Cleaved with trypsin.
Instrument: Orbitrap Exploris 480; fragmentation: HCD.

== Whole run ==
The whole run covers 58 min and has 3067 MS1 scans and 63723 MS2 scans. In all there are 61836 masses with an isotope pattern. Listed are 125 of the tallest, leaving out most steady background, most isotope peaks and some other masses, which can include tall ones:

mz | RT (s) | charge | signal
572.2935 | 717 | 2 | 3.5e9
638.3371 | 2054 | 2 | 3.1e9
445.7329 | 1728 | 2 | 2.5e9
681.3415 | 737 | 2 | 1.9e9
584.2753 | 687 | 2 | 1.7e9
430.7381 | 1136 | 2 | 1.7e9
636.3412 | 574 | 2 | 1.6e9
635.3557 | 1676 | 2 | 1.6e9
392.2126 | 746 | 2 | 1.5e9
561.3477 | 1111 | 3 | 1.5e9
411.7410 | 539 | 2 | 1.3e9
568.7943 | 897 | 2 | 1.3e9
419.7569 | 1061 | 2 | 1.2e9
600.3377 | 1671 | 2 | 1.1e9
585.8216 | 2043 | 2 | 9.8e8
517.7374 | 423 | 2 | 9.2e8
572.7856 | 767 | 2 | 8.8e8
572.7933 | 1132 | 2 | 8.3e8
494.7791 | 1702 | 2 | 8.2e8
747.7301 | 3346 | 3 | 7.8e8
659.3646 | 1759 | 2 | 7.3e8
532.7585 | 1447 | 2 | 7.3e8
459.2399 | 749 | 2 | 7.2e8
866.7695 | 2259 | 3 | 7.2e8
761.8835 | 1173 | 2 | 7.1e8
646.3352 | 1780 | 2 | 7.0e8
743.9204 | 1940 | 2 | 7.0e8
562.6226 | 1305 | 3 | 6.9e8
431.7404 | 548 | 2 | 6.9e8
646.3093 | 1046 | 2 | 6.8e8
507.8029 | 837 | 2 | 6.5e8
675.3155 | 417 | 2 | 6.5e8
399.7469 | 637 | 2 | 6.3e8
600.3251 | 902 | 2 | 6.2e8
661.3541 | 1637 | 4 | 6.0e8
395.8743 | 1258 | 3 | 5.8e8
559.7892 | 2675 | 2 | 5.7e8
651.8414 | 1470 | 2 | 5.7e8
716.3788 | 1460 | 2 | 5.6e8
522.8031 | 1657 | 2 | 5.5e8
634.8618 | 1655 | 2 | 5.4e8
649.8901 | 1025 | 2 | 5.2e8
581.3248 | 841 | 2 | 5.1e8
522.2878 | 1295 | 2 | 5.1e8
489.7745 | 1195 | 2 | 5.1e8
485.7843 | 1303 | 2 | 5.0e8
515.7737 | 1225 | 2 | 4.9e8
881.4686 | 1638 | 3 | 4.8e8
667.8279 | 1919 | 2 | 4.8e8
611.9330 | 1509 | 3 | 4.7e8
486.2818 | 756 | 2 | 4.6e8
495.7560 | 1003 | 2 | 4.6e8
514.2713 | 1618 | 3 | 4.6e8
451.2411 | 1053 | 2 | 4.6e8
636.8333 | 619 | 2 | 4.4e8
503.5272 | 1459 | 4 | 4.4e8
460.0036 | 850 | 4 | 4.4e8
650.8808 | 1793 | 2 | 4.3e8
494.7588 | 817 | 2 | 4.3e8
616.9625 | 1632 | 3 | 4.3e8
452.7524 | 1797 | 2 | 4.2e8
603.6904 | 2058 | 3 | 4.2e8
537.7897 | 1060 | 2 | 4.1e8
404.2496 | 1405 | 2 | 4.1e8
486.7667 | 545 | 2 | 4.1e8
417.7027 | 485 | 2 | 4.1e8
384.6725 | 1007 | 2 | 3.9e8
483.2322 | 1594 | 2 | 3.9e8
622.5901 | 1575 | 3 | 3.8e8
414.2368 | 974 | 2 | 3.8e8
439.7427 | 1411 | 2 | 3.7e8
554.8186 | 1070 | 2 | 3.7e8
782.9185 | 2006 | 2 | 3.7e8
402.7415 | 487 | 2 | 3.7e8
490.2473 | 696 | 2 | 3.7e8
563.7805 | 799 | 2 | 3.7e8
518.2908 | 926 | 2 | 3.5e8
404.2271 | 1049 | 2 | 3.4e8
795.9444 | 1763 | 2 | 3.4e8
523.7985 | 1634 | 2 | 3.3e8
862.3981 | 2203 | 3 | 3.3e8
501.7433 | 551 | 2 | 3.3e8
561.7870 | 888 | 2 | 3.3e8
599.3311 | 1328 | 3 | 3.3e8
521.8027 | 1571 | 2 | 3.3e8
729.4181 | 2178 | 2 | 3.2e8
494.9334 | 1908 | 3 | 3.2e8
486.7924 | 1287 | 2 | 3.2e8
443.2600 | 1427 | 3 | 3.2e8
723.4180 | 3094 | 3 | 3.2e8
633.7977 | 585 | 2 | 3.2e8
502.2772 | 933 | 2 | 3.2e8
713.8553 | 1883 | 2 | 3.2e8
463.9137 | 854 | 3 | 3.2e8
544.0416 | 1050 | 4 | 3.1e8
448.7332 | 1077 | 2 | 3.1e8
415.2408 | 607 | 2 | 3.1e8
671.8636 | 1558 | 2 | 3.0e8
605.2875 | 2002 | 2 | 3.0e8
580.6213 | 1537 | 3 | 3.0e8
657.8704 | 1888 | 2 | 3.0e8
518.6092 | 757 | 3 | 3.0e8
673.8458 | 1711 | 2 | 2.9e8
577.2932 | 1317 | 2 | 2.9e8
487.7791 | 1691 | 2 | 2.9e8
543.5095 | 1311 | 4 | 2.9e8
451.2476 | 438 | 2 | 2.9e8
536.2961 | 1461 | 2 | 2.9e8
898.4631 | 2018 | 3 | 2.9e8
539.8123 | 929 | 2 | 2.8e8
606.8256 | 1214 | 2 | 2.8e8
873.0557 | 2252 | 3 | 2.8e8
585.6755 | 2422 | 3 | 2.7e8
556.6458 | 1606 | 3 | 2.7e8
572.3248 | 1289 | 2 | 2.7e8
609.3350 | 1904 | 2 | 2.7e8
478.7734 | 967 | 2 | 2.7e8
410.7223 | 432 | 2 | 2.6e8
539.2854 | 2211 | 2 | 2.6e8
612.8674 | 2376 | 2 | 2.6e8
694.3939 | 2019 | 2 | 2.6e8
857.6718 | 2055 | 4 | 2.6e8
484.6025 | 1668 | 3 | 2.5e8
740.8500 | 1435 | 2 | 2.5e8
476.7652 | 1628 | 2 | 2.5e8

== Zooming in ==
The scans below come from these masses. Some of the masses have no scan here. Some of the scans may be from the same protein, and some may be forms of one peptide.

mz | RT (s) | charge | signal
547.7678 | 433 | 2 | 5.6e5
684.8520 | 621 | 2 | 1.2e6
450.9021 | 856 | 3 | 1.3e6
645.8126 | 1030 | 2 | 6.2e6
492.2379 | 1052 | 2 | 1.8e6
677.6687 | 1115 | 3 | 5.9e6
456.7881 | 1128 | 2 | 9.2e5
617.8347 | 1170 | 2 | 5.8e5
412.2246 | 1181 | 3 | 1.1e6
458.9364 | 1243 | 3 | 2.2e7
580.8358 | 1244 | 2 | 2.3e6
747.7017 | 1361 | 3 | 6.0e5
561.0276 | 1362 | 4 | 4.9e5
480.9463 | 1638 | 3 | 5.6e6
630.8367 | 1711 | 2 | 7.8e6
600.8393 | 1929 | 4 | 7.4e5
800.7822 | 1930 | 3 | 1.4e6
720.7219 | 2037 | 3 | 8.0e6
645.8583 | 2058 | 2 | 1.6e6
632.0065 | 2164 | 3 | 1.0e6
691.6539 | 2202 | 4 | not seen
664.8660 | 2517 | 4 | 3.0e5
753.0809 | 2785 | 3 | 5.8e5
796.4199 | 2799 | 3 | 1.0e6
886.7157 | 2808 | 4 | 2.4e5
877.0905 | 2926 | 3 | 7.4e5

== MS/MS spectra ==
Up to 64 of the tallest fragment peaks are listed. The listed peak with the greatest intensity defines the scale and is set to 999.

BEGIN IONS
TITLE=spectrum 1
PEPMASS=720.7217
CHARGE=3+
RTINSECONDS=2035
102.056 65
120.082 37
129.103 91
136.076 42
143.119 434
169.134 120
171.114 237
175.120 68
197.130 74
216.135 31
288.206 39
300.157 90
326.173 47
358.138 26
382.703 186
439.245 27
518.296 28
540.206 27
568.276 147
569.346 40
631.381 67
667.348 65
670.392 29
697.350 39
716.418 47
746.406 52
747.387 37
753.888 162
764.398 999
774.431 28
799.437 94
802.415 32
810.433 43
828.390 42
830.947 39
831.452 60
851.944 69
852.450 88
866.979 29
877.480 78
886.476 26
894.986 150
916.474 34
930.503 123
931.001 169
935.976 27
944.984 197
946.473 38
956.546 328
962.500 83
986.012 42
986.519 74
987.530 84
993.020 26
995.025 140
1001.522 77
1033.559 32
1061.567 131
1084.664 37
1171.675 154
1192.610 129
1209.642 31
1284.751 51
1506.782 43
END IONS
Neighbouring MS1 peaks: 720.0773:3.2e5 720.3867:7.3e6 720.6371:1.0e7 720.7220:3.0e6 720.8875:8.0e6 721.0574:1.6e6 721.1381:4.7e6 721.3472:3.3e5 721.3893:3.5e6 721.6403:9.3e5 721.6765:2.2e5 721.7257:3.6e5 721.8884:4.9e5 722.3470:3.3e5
Best candidate: AVEAGANDFISKPIDLTELR picked at isotope +1 (99%)
Fragment assignments:
175.120  y(1)
288.206  y(2)
518.296  y(4)
631.381  y(5)
746.406  y(6)
956.546  y(8)
1171.675  y(10)
1284.751  y(11)
716.418  y(12)^2
830.947  y(14)^2
894.986  y(16)^2
930.503  y(17)^2
995.025  y(18)^2
171.114  b(2)
300.157  b(3)
993.020  b(19)^2
886.476  y(16)-NH3^2
986.012  y(18)-H2O^2
986.519  y(18)-NH3^2
143.119  a(2)
326.173  int(PID)
358.138  int(GAND)
102.056  E immonium
120.082  F immonium
831.452  y(14)^2 isotope
931.001  y(17)^2 isotope

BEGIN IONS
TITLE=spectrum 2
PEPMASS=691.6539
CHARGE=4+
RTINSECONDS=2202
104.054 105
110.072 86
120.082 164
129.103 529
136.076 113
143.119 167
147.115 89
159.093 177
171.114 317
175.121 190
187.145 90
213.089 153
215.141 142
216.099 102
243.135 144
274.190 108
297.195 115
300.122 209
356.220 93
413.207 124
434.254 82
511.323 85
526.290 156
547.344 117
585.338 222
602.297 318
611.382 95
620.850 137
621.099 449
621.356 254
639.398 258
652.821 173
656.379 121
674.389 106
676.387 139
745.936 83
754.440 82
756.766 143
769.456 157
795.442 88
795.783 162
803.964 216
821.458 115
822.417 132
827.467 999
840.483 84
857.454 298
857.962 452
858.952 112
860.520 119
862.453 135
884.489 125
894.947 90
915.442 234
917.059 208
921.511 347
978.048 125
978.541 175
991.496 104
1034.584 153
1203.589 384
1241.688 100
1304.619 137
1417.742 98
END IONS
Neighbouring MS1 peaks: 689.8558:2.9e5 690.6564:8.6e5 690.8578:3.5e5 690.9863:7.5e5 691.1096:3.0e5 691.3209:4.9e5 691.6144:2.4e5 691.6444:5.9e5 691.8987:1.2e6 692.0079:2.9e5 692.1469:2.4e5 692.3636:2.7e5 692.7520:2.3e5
Best candidate: IGIPDSILLKPAKLTPDEWEIMKR (90%)
Fragment assignments:
175.121  y(1)
434.254  y(3)
547.344  y(4)
676.387  y(5)
862.453  y(6)
991.496  y(7)
1203.589  y(9)
602.297  y(9)^2
1304.619  y(10)
652.821  y(10)^2
1417.742  y(11)
857.454  y(14)^2
921.511  y(15)^2
978.048  y(16)^2
1034.584  y(17)^2
756.766  y(19)^3
827.467  y(21)^3
620.850  y(21)^4
171.114  b(2)
143.119  a(2)
187.145  int(LT-CO)
213.089  int(PD)
215.141  int(LT)
297.195  int(KPA)
300.122  int(PDS)
413.207  int(IPDS)
511.323  int(PAKLT)
526.290  int(PDSIL)
104.054  M immonium
159.093  W immonium
857.962  y(14)^2 isotope
Another precursor seems to contribute: LELIVAREPTLALAPVDVR [z=3] - b(2) 243.135, y(2) 274.190, b(3) 356.220, y(5) 585.338, y(6) 656.379, y(7) 769.456

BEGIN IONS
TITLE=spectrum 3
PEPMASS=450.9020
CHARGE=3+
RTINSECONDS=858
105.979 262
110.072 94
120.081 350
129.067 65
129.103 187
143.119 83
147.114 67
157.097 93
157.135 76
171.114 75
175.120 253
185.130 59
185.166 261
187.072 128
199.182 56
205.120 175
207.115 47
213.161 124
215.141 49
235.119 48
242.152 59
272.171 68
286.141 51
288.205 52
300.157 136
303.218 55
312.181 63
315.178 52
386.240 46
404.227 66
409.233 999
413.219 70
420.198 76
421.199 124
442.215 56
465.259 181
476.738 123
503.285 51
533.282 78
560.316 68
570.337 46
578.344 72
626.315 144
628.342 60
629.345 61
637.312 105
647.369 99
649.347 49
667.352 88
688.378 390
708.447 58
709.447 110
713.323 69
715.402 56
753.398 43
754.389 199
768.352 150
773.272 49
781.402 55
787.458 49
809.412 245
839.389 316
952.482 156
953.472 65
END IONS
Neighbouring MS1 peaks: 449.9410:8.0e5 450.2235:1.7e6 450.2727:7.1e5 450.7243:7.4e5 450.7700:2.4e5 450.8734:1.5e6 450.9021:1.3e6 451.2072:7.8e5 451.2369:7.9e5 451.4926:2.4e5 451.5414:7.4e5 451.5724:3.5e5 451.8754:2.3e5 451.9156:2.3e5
Best candidate: VGEIIAMSHHEK (99%)
Fragment assignments:
147.114  y(1)
413.219  y(3)
207.115  y(3)^2
637.312  y(5)
768.352  y(6)
839.389  y(7)
420.198  y(7)^2
952.482  y(8)
476.738  y(8)^2
533.282  y(9)^2
626.315  y(11)^2
157.097  b(2)
286.141  b(3)
129.103  a(2)
300.157  int(GEI)
110.072  H immonium

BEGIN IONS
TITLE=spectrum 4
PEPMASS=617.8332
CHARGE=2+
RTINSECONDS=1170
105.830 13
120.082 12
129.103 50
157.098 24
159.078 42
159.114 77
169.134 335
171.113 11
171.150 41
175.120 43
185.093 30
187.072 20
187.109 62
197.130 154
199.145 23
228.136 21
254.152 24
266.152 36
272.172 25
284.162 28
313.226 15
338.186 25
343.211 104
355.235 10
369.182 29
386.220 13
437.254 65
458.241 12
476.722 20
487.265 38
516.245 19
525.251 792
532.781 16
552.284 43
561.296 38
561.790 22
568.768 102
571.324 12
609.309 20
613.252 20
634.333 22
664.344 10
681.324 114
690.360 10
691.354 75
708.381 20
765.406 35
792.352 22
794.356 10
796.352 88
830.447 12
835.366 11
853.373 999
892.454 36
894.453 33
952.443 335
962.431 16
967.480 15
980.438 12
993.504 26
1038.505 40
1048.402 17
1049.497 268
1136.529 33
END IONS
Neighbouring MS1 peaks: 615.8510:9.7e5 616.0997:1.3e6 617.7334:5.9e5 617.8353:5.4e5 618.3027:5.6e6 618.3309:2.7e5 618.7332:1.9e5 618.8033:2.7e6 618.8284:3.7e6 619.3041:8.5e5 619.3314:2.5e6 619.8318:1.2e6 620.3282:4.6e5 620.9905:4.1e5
Best candidate: LGGLEGHLDPAR (90%)
Fragment assignments:
175.120  y(1)
343.211  y(3)
458.241  y(4)
571.324  y(5)
708.381  y(6)
765.406  y(7)
894.453  y(8)
532.781  y(10)^2
561.296  y(11)^2
171.113  b(2)
228.136  b(3)
664.344  b(7)
892.454  b(9)
691.354  y(6)-NH3
552.284  y(11)-H2O^2
Another precursor seems to contribute: VSPVGDEDVYR [z=2] - b(2) 187.109, b(3) 284.162, y(2) 338.186, y(3) 437.254, y(5) 681.324, y(6) 796.352, y(7) 853.373, y(8) 952.443, y(9) 1049.497, y(10) 1136.529

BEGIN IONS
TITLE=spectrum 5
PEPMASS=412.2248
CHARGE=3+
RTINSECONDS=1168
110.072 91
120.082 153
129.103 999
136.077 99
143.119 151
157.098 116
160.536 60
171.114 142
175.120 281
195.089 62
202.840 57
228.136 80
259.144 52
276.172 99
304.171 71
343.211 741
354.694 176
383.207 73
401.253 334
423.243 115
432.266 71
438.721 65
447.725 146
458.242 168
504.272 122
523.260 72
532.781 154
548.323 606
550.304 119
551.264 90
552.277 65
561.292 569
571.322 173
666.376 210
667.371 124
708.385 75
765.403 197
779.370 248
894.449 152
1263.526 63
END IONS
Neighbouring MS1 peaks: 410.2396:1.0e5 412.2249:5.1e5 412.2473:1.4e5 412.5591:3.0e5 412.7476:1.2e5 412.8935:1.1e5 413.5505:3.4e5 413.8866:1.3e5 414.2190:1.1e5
Same neutral mass as scan 4, in a different charge state and at about the same time. Shared peaks include that scan's y(3), y(4), y(5), y(6), y(7), y(8), y(10)^2 and y(11)^2.
Best candidate: LGGLEGHLDPAR (99%)
Fragment assignments:
175.120  y(1)
343.211  y(3)
458.242  y(4)
571.322  y(5)
708.385  y(6)
354.694  y(6)^2
765.403  y(7)
383.207  y(7)^2
894.449  y(8)
447.725  y(8)^2
504.272  y(9)^2
532.781  y(10)^2
561.292  y(11)^2
171.114  b(2)
228.136  b(3)
438.721  y(8)-H2O^2
143.119  a(2)
195.089  int(GH)
110.072  H immonium

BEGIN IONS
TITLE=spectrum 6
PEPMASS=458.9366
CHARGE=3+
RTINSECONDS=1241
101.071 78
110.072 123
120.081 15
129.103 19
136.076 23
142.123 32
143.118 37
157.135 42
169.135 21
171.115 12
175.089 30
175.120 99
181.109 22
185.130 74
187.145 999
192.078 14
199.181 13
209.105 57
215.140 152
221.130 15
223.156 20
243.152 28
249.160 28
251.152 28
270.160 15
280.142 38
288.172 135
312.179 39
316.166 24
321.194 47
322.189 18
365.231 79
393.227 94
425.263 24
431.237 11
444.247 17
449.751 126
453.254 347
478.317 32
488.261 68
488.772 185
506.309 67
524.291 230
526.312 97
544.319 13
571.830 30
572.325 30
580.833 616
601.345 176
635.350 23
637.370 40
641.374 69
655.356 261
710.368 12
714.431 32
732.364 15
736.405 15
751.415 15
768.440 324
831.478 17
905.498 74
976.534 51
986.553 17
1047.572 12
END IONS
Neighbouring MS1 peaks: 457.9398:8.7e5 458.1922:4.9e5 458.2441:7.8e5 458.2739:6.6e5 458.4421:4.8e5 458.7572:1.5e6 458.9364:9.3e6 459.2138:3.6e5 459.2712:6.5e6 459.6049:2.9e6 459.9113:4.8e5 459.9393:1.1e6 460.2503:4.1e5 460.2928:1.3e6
Best candidate: TILAAHLETIHR (99%)
Fragment assignments:
175.120  y(1)
312.179  y(2)
425.263  y(3)
526.312  y(4)
655.356  y(5)
768.440  y(6)
905.498  y(7)
453.254  y(7)^2
976.534  y(8)
488.772  y(8)^2
1047.572  y(9)
524.291  y(9)^2
580.833  y(10)^2
637.370  y(11)^2
215.140  b(2)
751.415  y(6)-NH3
444.247  y(7)-H2O^2
571.830  y(10)-H2O^2
572.325  y(10)-NH3^2
831.478  b(8)-H2O
187.145  a(2)
157.135  int(LA-CO)
181.109  int(AH-CO)
185.130  int(LA)
209.105  int(AH)
223.156  int(HL-CO)
251.152  int(HL)
280.142  int(AAH)
322.189  int(AHL)
393.227  int(LAAH)
110.072  H immonium

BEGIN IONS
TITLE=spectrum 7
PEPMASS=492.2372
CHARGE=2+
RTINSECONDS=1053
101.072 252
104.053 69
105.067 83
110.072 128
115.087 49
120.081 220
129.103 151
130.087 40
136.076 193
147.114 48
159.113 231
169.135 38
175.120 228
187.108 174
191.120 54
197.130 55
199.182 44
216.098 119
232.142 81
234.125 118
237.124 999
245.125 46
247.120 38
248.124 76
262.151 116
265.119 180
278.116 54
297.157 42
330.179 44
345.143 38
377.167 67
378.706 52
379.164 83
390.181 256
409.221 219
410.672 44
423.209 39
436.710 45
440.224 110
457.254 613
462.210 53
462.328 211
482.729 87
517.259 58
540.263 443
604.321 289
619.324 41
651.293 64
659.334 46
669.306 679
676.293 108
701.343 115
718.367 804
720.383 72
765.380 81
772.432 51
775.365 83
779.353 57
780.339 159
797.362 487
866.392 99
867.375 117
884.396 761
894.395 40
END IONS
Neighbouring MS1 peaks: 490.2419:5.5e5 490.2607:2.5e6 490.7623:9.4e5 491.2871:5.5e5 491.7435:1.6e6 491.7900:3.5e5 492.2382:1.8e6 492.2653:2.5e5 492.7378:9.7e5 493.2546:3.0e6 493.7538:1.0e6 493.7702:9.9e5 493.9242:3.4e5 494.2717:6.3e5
Best candidate: VSQEMFSR (99%)
Fragment assignments:
175.120  y(1)
262.151  y(2)
409.221  y(3)
540.263  y(4)
669.306  y(5)
797.362  y(6)
884.396  y(7)
187.108  b(2)
245.125  y(2)-NH3
651.293  y(5)-H2O
779.353  y(6)-H2O
780.339  y(6)-NH3
390.181  y(6)-H2O^2
866.392  y(7)-H2O
867.375  y(7)-NH3
297.157  b(3)-H2O
159.113  a(2)
216.098  int(SQ)
345.143  int(SQE)
101.072  Q immonium
104.053  M immonium
120.081  F immonium
Another precursor seems to contribute: TYNFPQGR [z=2] - y(2) 232.142, b(2) 265.119, b(3) 379.164, y(4) 457.254, y(5) 604.321, y(6) 718.367

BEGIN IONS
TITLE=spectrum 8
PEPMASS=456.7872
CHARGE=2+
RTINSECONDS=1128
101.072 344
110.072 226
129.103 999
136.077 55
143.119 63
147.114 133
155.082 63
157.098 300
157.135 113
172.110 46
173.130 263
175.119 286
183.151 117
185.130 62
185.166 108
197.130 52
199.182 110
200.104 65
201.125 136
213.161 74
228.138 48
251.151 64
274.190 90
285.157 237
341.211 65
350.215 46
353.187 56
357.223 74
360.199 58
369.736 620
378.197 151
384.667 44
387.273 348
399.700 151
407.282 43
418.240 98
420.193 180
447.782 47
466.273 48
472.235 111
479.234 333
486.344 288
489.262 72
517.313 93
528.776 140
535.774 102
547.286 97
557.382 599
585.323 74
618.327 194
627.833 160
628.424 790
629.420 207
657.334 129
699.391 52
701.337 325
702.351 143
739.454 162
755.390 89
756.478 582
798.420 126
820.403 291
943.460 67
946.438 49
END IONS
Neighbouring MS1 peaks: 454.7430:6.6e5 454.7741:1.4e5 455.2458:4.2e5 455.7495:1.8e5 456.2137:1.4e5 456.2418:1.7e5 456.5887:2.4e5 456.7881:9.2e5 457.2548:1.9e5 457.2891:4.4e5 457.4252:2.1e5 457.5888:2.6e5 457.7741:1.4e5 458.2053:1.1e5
Best candidate: GVQAAVLVR (99%)
Fragment assignments:
175.119  y(1)
274.190  y(2)
387.273  y(3)
486.344  y(4)
557.382  y(5)
628.424  y(6)
756.478  y(7)
157.098  b(2)
285.157  b(3)
739.454  y(7)-NH3
129.103  a(2)
447.782  precursor-H2O^2
172.110  int(QA-CO)
185.166  int(VL-CO)
200.104  int(QA)
213.161  int(VL)
101.072  Q immonium

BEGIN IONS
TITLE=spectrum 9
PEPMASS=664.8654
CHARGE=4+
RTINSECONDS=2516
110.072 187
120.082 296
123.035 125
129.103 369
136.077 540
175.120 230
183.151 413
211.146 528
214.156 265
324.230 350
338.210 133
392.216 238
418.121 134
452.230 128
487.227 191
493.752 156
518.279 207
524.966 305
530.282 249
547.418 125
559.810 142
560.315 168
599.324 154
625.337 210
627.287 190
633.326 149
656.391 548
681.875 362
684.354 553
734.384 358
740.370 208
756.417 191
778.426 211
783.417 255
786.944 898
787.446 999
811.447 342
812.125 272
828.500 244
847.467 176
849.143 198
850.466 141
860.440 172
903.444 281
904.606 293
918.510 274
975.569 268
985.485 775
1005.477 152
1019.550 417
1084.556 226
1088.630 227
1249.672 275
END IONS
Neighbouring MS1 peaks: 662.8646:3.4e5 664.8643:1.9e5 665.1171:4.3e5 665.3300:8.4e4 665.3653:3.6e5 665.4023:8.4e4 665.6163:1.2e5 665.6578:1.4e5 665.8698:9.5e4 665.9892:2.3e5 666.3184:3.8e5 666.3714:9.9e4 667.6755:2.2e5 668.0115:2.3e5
Best candidate: IREMPGVSDVPIIMVTALTSKQDR (99%)
Fragment assignments:
175.120  y(1)
633.326  y(5)
734.384  y(6)
847.467  y(7)
918.510  y(8)
1019.550  y(9)
559.810  y(10)^2
1249.672  y(11)
625.337  y(11)^2
681.875  y(12)^2
786.944  y(14)^2
524.966  y(14)^3
530.282  b(4)
684.354  b(6)
783.417  b(7)
392.216  b(7)^2
985.485  b(9)
1084.556  b(10)
778.426  y(14)-NH3^2
183.151  int(PI-CO)
211.146  int(PI)
324.230  int(PII)
560.315  y(10)^2 isotope
787.446  y(14)^2 isotope

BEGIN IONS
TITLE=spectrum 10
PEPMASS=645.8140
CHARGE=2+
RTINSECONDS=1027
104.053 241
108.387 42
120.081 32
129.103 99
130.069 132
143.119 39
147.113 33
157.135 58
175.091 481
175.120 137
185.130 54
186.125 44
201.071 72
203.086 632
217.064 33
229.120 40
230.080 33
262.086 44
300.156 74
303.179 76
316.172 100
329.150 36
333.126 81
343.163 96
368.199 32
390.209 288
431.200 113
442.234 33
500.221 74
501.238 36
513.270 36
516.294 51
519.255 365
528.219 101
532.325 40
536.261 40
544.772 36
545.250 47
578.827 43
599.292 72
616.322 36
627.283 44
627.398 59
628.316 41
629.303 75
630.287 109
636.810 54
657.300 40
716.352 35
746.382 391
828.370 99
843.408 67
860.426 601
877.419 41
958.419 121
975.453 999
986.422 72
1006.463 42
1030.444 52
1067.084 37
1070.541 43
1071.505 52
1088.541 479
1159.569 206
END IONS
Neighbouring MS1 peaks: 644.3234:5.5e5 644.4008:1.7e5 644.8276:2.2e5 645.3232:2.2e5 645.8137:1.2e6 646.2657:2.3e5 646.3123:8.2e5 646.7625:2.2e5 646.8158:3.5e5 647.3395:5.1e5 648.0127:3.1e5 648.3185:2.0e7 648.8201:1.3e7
Best candidate: MALDNVQESQR (99%)
Fragment assignments:
175.120  y(1)
303.179  y(2)
390.209  y(3)
519.255  y(4)
746.382  y(6)
860.426  y(7)
975.453  y(8)
1088.541  y(9)
544.772  y(9)^2
1159.569  y(10)
203.086  b(2)
316.172  b(3)
431.200  b(4)
629.303  y(5)-H2O
630.287  y(5)-NH3
958.419  y(8)-NH3
1071.505  y(9)-NH3
536.261  y(9)-NH3^2
528.219  b(5)-NH3
627.283  b(6)-NH3
175.091  a(2)
636.810  precursor-H2O^2
157.135  int(AL-CO)
185.130  int(AL)
229.120  int(LD)
230.080  int(DN)
300.156  int(ALD)
329.150  int(DNV)
343.163  int(LDN)
442.234  int(LDNV)
104.053  M immonium

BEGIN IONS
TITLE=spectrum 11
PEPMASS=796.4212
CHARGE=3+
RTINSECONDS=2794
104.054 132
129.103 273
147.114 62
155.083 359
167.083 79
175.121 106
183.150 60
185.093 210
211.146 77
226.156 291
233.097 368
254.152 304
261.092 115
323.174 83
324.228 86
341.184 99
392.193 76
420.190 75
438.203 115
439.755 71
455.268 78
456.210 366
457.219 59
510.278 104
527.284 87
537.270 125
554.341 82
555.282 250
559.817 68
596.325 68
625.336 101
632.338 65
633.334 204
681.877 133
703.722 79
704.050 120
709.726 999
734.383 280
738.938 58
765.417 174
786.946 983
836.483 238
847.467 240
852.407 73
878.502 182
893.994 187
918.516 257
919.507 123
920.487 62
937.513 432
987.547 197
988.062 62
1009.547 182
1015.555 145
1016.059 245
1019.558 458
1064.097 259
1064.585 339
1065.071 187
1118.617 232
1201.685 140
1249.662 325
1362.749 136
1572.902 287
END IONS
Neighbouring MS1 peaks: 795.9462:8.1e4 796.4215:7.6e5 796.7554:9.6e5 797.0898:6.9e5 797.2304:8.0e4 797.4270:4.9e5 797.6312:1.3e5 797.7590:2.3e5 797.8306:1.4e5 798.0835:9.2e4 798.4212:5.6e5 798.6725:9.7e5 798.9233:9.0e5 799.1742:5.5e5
Compared with scan 9, the neutral mass is about 269.19 Da lighter. The peaks in common include scan 9's y(7), y(8), y(9), y(10)^2, y(11), y(11)^2, y(12)^2 and y(14)^2. Shifted by that mass: that scan's b(4) to 261.092 (b(2) here).
Best candidate: EMPGVSDVPIIMVTALTSKQDR (99%)
Fragment assignments:
175.121  y(1)
633.334  y(5)
734.383  y(6)
847.467  y(7)
918.516  y(8)
1019.558  y(9)
510.278  y(9)^2
1118.617  y(10)
559.817  y(10)^2
1249.662  y(11)
625.336  y(11)^2
1362.749  y(12)
681.877  y(12)^2
1572.902  y(14)
786.946  y(14)^2
836.483  y(15)^2
893.994  y(16)^2
937.513  y(17)^2
1015.555  y(19)^2
1064.097  y(20)^2
709.726  y(20)^3
261.092  b(2)
233.097  a(2)
155.083  int(PG)
183.150  int(PI-CO)
211.146  int(PI)
254.152  int(PGV)
324.228  int(PII)
341.184  int(PGVS)
455.268  int(PIIM)
456.210  int(PGVSD)
554.341  int(PIIMV)
555.282  int(PGVSDV)
104.054  M immonium
1016.059  y(19)^2 isotope

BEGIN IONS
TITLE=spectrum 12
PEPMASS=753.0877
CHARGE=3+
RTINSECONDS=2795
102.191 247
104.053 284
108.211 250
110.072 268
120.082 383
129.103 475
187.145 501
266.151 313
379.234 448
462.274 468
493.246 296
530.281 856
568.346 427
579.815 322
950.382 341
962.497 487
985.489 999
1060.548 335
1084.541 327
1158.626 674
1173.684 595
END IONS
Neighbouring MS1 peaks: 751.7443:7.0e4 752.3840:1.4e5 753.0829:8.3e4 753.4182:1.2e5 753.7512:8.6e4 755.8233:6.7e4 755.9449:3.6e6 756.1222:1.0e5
Against scan 9, the neutral mass is about 399.19 Da lighter. Shared peaks include scan 9's b(4), b(9) and b(10).
Best candidate: IREMPGVSDVPIIMVTALTSK (60%)
Fragment assignments:
1173.684  y(11)
530.281  b(4)
985.489  b(9)
493.246  b(9)^2
1084.541  b(10)
129.103  y(1)-H2O
104.053  M immonium

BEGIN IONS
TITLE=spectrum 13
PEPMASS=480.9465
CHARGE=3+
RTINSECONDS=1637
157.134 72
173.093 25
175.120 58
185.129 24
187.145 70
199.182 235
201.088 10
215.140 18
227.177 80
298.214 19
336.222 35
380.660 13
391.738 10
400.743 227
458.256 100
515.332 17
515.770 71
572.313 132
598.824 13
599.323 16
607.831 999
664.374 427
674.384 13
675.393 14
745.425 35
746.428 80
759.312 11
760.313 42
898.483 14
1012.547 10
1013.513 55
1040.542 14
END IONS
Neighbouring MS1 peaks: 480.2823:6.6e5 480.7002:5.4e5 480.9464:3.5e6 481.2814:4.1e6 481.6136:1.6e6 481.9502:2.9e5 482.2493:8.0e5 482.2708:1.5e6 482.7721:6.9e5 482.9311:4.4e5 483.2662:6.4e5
Best candidate: ILAIDDERINLR (99%)
Fragment assignments:
175.120  y(1)
515.332  y(4)
336.222  y(5)^2
400.743  y(6)^2
458.256  y(7)^2
515.770  y(8)^2
572.313  y(9)^2
607.831  y(10)^2
664.374  y(11)^2
227.177  b(2)
298.214  b(3)
391.738  y(6)-H2O^2
898.483  y(7)-NH3
1013.513  y(8)-NH3
598.824  y(10)-H2O^2
599.323  y(10)-NH3^2
199.182  a(2)
157.134  int(LA-CO)
185.129  int(LA)

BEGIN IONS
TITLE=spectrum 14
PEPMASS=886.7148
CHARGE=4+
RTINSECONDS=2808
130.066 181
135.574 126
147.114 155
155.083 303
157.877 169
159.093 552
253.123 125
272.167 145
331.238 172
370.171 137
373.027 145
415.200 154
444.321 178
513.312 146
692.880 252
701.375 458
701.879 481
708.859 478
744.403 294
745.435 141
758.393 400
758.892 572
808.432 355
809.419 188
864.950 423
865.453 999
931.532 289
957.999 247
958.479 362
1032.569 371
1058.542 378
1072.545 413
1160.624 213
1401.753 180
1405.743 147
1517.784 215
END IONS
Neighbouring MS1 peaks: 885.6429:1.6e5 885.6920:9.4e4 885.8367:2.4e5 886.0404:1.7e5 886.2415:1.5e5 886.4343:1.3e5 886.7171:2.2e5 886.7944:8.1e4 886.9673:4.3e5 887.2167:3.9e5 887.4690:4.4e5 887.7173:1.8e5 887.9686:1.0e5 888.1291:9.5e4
Best candidate: TAVIDHHLGNPGFGVVNWIDPGSGATGEMVALLAK (90%)
Fragment assignments:
147.114  y(1)
331.238  y(3)
444.321  y(4)
931.532  y(9)
1032.569  y(10)
1401.753  y(15)
701.375  y(15)^2
758.892  y(16)^2
1058.542  b(10)
708.859  b(14)^2
758.393  b(15)^2
864.950  b(17)^2
957.999  b(18)^2
155.083  b(2)-H2O
415.200  int(WID)
159.093  W immonium
701.879  y(15)^2 isotope

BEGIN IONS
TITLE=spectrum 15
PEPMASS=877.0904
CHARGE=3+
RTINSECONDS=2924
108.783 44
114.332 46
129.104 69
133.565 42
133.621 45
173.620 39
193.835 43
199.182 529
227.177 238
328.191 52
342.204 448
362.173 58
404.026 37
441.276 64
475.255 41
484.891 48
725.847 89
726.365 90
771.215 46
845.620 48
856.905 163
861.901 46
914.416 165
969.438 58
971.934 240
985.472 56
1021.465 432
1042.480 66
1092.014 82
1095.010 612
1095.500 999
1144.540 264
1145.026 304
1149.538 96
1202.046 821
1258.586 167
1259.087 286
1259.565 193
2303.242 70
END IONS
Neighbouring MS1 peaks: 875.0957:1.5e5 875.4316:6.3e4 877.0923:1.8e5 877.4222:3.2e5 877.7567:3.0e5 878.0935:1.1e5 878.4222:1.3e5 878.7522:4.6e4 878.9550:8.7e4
Best candidate: ILDVFVDDFDRVEGIQREFDDS (90%)
Fragment assignments:
725.847  y(12)^2
856.905  y(14)^2
914.416  y(15)^2
971.934  y(16)^2
1021.465  y(17)^2
1095.010  y(18)^2
1144.540  y(19)^2
1202.046  y(20)^2
1258.586  y(21)^2
227.177  b(2)
342.204  b(3)
441.276  b(4)
199.182  a(2)
328.191  int(LDV)
362.173  int(DVF)
475.255  int(LDVF)
1259.087  y(21)^2 isotope

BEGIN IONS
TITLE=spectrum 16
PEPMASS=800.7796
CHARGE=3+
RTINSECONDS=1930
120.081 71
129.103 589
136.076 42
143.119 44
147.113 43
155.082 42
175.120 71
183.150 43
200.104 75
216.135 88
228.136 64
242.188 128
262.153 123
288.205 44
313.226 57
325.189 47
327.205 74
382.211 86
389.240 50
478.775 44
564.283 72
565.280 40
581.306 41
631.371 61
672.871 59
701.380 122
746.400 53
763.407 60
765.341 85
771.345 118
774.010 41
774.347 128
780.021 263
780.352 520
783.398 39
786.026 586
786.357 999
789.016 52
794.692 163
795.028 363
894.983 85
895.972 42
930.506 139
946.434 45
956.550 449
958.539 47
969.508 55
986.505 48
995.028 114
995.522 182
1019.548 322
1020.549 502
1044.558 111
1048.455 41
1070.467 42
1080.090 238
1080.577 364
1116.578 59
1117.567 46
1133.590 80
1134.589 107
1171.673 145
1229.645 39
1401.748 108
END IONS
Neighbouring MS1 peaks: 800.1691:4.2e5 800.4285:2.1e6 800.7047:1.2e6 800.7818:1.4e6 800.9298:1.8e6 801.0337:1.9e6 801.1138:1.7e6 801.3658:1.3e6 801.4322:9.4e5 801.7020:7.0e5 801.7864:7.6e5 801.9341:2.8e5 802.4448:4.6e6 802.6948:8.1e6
Best candidate: LKAVEAGANDFISKPIDLTELR (99%)
Fragment assignments:
175.120  y(1)
288.205  y(2)
631.371  y(5)
746.400  y(6)
956.550  y(8)
478.775  y(8)^2
1171.673  y(10)
894.983  y(16)^2
930.506  y(17)^2
995.028  y(18)^2
1044.558  y(19)^2
1080.090  y(20)^2
242.188  b(2)
313.226  b(3)
969.508  b(10)
1116.578  b(11)
1229.645  b(12)
986.505  y(18)-NH3^2
200.104  int(AGA)
120.081  F immonium
995.522  y(18)^2 isotope

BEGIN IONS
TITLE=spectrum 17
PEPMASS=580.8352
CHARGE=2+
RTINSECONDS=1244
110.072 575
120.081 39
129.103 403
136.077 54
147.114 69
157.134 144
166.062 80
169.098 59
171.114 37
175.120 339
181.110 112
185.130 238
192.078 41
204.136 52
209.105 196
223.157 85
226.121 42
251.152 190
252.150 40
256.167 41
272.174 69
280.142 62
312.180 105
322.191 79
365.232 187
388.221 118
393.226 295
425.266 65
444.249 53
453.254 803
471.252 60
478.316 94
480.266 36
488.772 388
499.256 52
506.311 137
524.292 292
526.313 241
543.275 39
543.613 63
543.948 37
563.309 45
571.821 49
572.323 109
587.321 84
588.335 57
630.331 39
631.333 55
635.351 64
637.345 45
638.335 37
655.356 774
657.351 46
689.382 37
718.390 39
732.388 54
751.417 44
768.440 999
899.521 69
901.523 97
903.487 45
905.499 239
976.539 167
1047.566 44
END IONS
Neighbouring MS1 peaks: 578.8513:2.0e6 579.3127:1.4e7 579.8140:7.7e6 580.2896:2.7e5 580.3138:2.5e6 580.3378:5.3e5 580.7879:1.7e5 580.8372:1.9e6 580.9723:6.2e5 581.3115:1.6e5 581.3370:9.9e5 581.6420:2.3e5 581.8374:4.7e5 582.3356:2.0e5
Compared with scan 6, the neutral mass is about 214.13 Da lighter. The two peak together, so the shorter may have broken off the longer in the ion source. Recurring here: that scan's y(5), y(6), y(7), y(7)^2, y(8), y(8)^2, y(9) and y(9)^2.
Best candidate: LAAHLETIHR (99%)
Fragment assignments:
175.120  y(1)
312.180  y(2)
425.266  y(3)
526.313  y(4)
655.356  y(5)
768.440  y(6)
905.499  y(7)
453.254  y(7)^2
976.539  y(8)
488.772  y(8)^2
1047.566  y(9)
524.292  y(9)^2
185.130  b(2)
256.167  b(3)
393.226  b(4)
506.311  b(5)
635.351  b(6)
637.345  y(5)-H2O
638.335  y(5)-NH3
751.417  y(6)-NH3
444.249  y(7)-H2O^2
718.390  b(7)-H2O
157.134  a(2)
365.232  a(4)
478.316  a(5)
572.323  precursor-NH3^2
181.110  int(AH-CO)
209.105  int(AH)
223.157  int(HL-CO)
251.152  int(HL)
280.142  int(AAH)
322.191  int(AHL)
110.072  H immonium

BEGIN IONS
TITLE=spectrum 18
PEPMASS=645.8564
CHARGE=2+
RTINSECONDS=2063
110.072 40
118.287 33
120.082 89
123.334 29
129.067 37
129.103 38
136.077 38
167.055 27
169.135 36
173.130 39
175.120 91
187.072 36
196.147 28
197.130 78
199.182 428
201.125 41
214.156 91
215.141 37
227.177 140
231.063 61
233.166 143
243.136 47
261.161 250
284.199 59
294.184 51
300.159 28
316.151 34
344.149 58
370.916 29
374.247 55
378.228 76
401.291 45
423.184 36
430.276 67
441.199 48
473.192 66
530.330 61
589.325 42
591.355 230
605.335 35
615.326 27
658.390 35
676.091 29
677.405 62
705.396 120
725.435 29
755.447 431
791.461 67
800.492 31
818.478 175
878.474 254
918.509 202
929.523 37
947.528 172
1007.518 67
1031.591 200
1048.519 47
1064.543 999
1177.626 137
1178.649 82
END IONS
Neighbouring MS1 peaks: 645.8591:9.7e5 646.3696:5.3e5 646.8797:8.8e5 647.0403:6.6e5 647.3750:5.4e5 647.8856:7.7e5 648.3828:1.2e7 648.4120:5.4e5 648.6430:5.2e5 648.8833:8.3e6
Best candidate: ILGESNFELLR (90%)
Fragment assignments:
175.120  y(1)
401.291  y(3)
530.330  y(4)
677.405  y(5)
791.461  y(6)
878.474  y(7)
1007.518  y(8)
1064.543  y(9)
1177.626  y(10)
589.325  y(10)^2
227.177  b(2)
284.199  b(3)
199.182  a(2)
187.072  int(GE)
215.141  int(EL-CO)
243.136  int(EL)
300.159  int(LGE)
120.082  F immonium
Another precursor seems to contribute: DDIELNPSLFK [z=2] - b(2) 231.063, y(2) 294.184, b(3) 344.149, b(4) 473.192, y(5) 591.355, y(6) 705.396, y(7) 818.478, y(8) 947.528

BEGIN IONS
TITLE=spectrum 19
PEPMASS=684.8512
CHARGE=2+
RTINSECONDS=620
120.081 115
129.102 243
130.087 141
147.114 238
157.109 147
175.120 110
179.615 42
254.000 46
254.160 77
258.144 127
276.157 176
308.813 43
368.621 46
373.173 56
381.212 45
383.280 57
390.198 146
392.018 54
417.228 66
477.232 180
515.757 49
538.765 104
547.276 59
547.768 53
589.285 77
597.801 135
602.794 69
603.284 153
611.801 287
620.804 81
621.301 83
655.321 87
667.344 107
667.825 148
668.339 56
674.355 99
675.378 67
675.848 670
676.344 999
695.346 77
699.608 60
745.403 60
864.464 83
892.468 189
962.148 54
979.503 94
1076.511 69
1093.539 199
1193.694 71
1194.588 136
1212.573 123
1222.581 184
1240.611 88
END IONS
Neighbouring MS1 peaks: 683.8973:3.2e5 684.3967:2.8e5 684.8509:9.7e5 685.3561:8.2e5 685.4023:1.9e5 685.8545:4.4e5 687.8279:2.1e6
Best candidate: RPYKEAFSNEK (99%)
Fragment assignments:
147.114  y(1)
276.157  y(2)
390.198  y(3)
477.232  y(4)
695.346  y(6)
1212.573  y(10)
254.160  b(2)
417.228  b(3)
674.355  b(5)
745.403  b(6)
892.468  b(7)
979.503  b(8)
1093.539  b(9)
547.276  b(9)^2
1222.581  b(10)
611.801  b(10)^2
129.102  y(1)-H2O
130.087  y(1)-NH3
258.144  y(2)-H2O
373.173  y(3)-NH3
1194.588  y(10)-H2O
597.801  y(10)-H2O^2
1076.511  b(9)-NH3
538.765  b(9)-NH3^2
602.794  b(10)-H2O^2
603.284  b(10)-NH3^2
675.848  precursor-H2O^2
676.344  precursor-NH3^2
120.081  F immonium

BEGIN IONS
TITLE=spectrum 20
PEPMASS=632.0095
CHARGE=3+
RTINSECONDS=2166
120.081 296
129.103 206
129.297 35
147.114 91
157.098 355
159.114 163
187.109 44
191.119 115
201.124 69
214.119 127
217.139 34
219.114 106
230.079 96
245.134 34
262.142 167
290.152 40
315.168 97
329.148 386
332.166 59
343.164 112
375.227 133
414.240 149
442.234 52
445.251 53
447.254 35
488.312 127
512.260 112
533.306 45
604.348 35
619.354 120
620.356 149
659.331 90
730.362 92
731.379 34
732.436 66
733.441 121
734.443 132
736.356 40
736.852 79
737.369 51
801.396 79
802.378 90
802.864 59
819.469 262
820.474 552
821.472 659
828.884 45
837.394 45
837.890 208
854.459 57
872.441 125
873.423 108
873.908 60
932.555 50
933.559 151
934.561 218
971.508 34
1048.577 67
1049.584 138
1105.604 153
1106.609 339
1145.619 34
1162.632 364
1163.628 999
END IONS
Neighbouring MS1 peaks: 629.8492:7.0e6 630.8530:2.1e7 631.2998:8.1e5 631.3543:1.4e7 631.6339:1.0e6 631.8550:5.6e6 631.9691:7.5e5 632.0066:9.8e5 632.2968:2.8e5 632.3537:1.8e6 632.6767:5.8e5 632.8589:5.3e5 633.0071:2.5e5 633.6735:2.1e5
Best candidate: SVGPVNIQQVAAAFGGGGHK (90%)
Fragment assignments:
147.114  y(1)
512.260  y(6)
659.331  y(7)
730.362  y(8)
801.396  y(9)
872.441  y(10)
971.508  y(11)
854.459  y(18)^2
187.109  b(2)
129.103  y(1)-H2O
159.114  a(2)
120.081  F immonium
Another precursor seems to contribute: VGGDISIMLLDK [z=2] - b(2) 157.098, b(3) 214.119, y(2) 262.142, b(4) 329.148, y(3) 375.227, b(5) 442.234, y(4) 488.312, y(5) 619.354, y(6) 732.436, y(7) 819.469, y(8) 932.555

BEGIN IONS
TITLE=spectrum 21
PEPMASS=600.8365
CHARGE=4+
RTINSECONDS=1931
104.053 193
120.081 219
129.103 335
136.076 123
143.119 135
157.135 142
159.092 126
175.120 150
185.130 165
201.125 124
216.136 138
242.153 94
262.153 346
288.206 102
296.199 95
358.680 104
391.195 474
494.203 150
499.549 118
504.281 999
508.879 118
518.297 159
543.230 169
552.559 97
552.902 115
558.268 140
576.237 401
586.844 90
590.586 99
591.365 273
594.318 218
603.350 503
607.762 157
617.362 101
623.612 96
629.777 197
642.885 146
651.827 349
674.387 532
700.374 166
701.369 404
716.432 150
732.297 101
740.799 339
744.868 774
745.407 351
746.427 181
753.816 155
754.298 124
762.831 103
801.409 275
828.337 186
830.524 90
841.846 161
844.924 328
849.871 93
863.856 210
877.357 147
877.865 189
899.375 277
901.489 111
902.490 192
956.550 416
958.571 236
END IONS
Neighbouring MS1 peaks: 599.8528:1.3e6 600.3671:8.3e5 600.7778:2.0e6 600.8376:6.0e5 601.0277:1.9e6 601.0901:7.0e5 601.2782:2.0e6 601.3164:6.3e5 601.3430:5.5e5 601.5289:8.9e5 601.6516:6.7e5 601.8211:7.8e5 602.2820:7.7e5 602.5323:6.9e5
The same neutral mass as scan 16, in a different charge state and at about the same time. Shared peaks include that scan's y(1), y(2) and y(8).
Best candidate: LKAVEAGANDFISKPIDLTELR (60%)
Fragment assignments:
175.120  y(1)
288.206  y(2)
518.297  y(4)
956.550  y(8)
642.885  y(11)^2
296.199  b(3)-NH3
120.081  F immonium

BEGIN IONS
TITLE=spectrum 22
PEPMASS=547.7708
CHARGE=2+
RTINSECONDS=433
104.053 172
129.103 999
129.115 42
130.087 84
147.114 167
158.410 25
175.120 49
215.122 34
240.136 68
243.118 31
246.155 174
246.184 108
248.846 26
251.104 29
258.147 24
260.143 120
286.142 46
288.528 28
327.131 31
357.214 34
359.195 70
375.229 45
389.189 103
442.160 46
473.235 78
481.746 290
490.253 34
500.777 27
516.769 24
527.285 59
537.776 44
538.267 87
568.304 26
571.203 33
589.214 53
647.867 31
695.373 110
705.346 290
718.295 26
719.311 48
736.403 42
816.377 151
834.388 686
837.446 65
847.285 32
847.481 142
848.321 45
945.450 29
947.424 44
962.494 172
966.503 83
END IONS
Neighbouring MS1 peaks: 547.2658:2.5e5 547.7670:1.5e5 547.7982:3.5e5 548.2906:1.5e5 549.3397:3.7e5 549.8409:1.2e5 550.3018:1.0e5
Best candidate: MKESQDEVK picked at isotope +1 (99%)
Fragment assignments:
147.114  y(1)
246.184  y(2)
375.229  y(3)
490.253  y(4)
705.346  y(6)
834.388  y(7)
962.494  y(8)
481.746  y(8)^2
260.143  b(2)
389.189  b(3)
719.311  b(6)
947.424  b(8)
129.103  y(1)-H2O
130.087  y(1)-NH3
357.214  y(3)-H2O
816.377  y(7)-H2O
945.450  y(8)-NH3
473.235  y(8)-NH3^2
243.118  b(2)-NH3
538.267  precursor-H2O^2
240.136  int(KE-H2O)
258.147  int(KE)
104.053  M immonium

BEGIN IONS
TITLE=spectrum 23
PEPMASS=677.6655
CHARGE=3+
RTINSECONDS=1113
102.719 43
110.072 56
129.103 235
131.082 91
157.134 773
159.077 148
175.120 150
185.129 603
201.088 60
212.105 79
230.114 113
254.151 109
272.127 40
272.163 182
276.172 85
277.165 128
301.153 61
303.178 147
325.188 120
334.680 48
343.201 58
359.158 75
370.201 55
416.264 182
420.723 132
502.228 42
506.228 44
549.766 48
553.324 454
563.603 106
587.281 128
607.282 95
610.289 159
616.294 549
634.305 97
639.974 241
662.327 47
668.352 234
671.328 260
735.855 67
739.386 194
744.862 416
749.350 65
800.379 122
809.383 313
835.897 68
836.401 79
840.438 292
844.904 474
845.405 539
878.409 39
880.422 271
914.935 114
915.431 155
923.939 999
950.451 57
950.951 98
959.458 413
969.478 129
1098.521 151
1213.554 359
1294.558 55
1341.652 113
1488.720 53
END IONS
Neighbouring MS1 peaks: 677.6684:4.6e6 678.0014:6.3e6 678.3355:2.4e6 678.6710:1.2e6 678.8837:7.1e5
Best candidate: LASAAEFKDEETADHIQR (99%)
Fragment assignments:
175.120  y(1)
303.178  y(2)
416.264  y(3)
553.324  y(4)
277.165  y(4)^2
668.352  y(5)
334.680  y(5)^2
739.386  y(6)
370.201  y(6)^2
840.438  y(7)
420.723  y(7)^2
969.478  y(8)
1098.521  y(9)
549.766  y(9)^2
1213.554  y(10)
607.282  y(10)^2
1341.652  y(11)
671.328  y(11)^2
1488.720  y(12)
744.862  y(12)^2
809.383  y(13)^2
844.904  y(14)^2
880.422  y(15)^2
923.939  y(16)^2
616.294  y(16)^3
959.458  y(17)^2
639.974  y(17)^3
185.129  b(2)
272.163  b(3)
343.201  b(4)
662.327  y(11)-H2O^2
735.855  y(12)-H2O^2
800.379  y(13)-H2O^2
835.897  y(14)-H2O^2
914.935  y(16)-H2O^2
915.431  y(16)-NH3^2
950.451  y(17)-H2O^2
950.951  y(17)-NH3^2
254.151  b(3)-H2O
325.188  b(4)-H2O
587.281  b(11)-H2O^2
157.134  a(2)
131.082  int(AS-CO)
159.077  int(AS)
201.088  int(AE)
212.105  int(ASA-H2O)
230.114  int(ASA)
272.127  int(AAE)
276.172  int(FK)
301.153  int(ASAA)
359.158  int(SAAE)
110.072  H immonium
836.401  y(14)-H2O^2 isotope
845.405  y(14)^2 isotope

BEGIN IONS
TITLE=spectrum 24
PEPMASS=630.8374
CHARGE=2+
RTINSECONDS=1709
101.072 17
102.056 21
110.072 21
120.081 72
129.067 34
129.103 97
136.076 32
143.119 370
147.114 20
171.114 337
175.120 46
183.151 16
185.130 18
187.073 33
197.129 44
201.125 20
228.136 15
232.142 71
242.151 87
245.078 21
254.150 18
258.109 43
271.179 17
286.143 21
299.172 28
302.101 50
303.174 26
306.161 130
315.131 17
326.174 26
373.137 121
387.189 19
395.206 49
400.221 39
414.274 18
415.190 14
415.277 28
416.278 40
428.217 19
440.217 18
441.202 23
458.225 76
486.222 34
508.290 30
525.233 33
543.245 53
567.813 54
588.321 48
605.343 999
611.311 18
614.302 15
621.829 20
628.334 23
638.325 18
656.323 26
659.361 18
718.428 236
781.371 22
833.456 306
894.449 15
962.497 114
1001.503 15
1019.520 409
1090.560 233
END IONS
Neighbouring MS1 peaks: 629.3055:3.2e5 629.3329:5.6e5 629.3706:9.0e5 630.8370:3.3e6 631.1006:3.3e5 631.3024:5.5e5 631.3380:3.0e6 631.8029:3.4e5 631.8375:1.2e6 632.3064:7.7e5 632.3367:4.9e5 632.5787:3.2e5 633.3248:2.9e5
Best candidate: GLAGEDIPLYGR (99%)
Fragment assignments:
175.120  y(1)
232.142  y(2)
395.206  y(3)
508.290  y(4)
605.343  y(5)
718.428  y(6)
833.456  y(7)
962.497  y(8)
1019.520  y(9)
1090.560  y(10)
171.114  b(2)
242.151  b(3)
299.172  b(4)
428.217  b(5)
543.245  b(6)
656.323  b(7)
588.321  y(5)-NH3
1001.503  y(9)-H2O
525.233  b(6)-H2O
143.119  a(2)
271.179  a(4)
400.221  a(5)
628.334  a(7)
621.829  precursor-H2O^2
101.072  int(AG-CO)
129.067  int(AG)
185.130  int(LA)
187.073  int(GE)
245.078  int(ED)
258.109  int(AGE)
302.101  int(GED)
326.174  int(DIP)
373.137  int(AGED)
102.056  E immonium
136.076  Y immonium

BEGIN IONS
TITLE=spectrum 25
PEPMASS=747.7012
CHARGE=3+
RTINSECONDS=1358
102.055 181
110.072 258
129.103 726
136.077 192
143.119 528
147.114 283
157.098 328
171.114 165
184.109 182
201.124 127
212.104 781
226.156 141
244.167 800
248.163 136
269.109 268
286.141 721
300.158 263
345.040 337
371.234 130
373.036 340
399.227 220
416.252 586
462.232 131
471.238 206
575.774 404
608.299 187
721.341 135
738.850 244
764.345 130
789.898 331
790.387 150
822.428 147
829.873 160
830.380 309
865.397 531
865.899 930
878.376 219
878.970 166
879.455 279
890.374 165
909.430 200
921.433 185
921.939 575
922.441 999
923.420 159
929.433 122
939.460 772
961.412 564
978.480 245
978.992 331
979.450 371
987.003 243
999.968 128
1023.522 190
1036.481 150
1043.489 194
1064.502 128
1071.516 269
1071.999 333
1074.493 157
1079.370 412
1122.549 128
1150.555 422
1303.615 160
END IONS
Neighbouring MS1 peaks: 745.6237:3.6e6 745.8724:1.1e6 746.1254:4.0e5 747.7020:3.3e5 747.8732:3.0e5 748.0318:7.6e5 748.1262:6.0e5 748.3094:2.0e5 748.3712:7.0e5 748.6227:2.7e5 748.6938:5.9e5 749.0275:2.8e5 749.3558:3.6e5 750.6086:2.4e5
Against scan 3, the neutral mass is about 890.40 Da heavier. Recurring here: scan 3's b(2), b(3) and y(1). Moved by the same mass, divided by the ion's charge: that scan's y(3) to 1303.615 (y(11) here), y(7)^2 to 865.397 (y(15)^2 here), y(8)^2 to 921.939 (y(16)^2 here), y(9)^2 to 978.480 (y(17)^2 here), y(11)^2 to 1071.516 (y(19)^2 here).
Best candidate: VGEIIAMSHHEKWDGSGYPK (99%)
Fragment assignments:
147.114  y(1)
244.167  y(2)
1303.615  y(11)
829.873  y(14)^2
865.397  y(15)^2
921.939  y(16)^2
978.480  y(17)^2
1071.516  y(19)^2
157.098  b(2)
286.141  b(3)
399.227  b(4)
226.156  y(2)-H2O
909.430  b(17)-NH3^2
129.103  a(2)
371.234  a(4)
300.158  int(GEI)
102.055  E immonium
110.072  H immonium
136.077  Y immonium
830.380  y(14)^2 isotope
865.899  y(15)^2 isotope
922.441  y(16)^2 isotope

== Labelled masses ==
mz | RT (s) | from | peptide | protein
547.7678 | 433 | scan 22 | MKESQDEVK picked at isotope +1 | Two-component system response regulator (A0A4P6HS41)
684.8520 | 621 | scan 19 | RPYKEAFSNEK | Two-component system response regulator (A0A4P6HS41)
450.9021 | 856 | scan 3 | VGEIIAMSHHEK | Two-component system response regulator (A0A4P6HS41)
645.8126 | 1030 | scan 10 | MALDNVQESQR | Two-component system response regulator (A0A4P6HS41)
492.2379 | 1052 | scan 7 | VSQEMFSR | Phosphoesterase (A0A4P6HJ52)
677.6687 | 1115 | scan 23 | LASAAEFKDEETADHIQR | Two-component system response regulator (A0A4P6HS41)
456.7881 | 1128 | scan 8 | GVQAAVLVR | Phosphoesterase (A0A4P6HJ52)
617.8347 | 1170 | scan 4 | LGGLEGHLDPAR | Phosphoesterase (A0A4P6HJ52)
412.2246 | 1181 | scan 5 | LGGLEGHLDPAR | Phosphoesterase (A0A4P6HJ52)
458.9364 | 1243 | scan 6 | TILAAHLETIHR | Two-component system response regulator (A0A4P6HS41)
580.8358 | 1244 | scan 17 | LAAHLETIHR | Two-component system response regulator (A0A4P6HS41)
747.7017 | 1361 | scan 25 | VGEIIAMSHHEKWDGSGYPK | Two-component system response regulator (A0A4P6HS41)
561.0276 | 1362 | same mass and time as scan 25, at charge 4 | VGEIIAMSHHEKWDGSGYPK | Two-component system response regulator (A0A4P6HS41)
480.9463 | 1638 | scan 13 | ILAIDDERINLR | Two-component system response regulator (A0A4P6HS41)
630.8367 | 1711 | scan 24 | GLAGEDIPLYGR | Two-component system response regulator (A0A4P6HS41)
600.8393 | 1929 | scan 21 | LKAVEAGANDFISKPIDLTELR (uncertain) | Two-component system response regulator (A0A4P6HS41), if the peptide is right
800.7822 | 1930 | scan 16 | LKAVEAGANDFISKPIDLTELR | Two-component system response regulator (A0A4P6HS41)
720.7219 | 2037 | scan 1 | AVEAGANDFISKPIDLTELR picked at isotope +1 | Two-component system response regulator (A0A4P6HS41)
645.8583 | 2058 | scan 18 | ILGESNFELLR | Two-component system response regulator (A0A4P6HS41)
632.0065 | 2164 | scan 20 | SVGPVNIQQVAAAFGGGGHK | Phosphoesterase (A0A4P6HJ52)
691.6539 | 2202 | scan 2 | IGIPDSILLKPAKLTPDEWEIMKR | Two-component system response regulator (A0A4P6HS41)
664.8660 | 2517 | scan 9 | IREMPGVSDVPIIMVTALTSKQDR | Two-component system response regulator (A0A4P6HS41)
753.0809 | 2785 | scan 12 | IREMPGVSDVPIIMVTALTSK (uncertain) | Two-component system response regulator (A0A4P6HS41), if the peptide is right
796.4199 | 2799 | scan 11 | EMPGVSDVPIIMVTALTSKQDR | Two-component system response regulator (A0A4P6HS41)
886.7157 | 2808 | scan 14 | TAVIDHHLGNPGFGVVNWIDPGSGATGEMVALLAK | Phosphoesterase (A0A4P6HJ52)
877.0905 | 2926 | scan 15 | ILDVFVDDFDRVEGIQREFDDS | Two-component system response regulator (A0A4P6HS41)

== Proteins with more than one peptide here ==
- Scans 1, 2, 3, 6, 9, 10, 11, 13, 15, 16, 17, 18, 19, 22, 23, 24 and 25: 17 peptides of Two-component system response regulator (C3Y92_15415, A0A4P6HS41, Solidesulfovibrio carbinolicus). These scans cover residues 7-18, 69-114, 123-131, 150-190, 224-247, 255-297, 312-322 and 339-360 of its 360 residues. Scans 12 and 21 may belong here too.
- Scans 4, 5, 7, 8, 14 and 20: 5 peptides of Phosphoesterase (C3Y92_06325, A0A4P6HJ52, Solidesulfovibrio carbinolicus). These scans cover residues 92-138, 225-232, 252-260 and 273-292 of its 323 residues.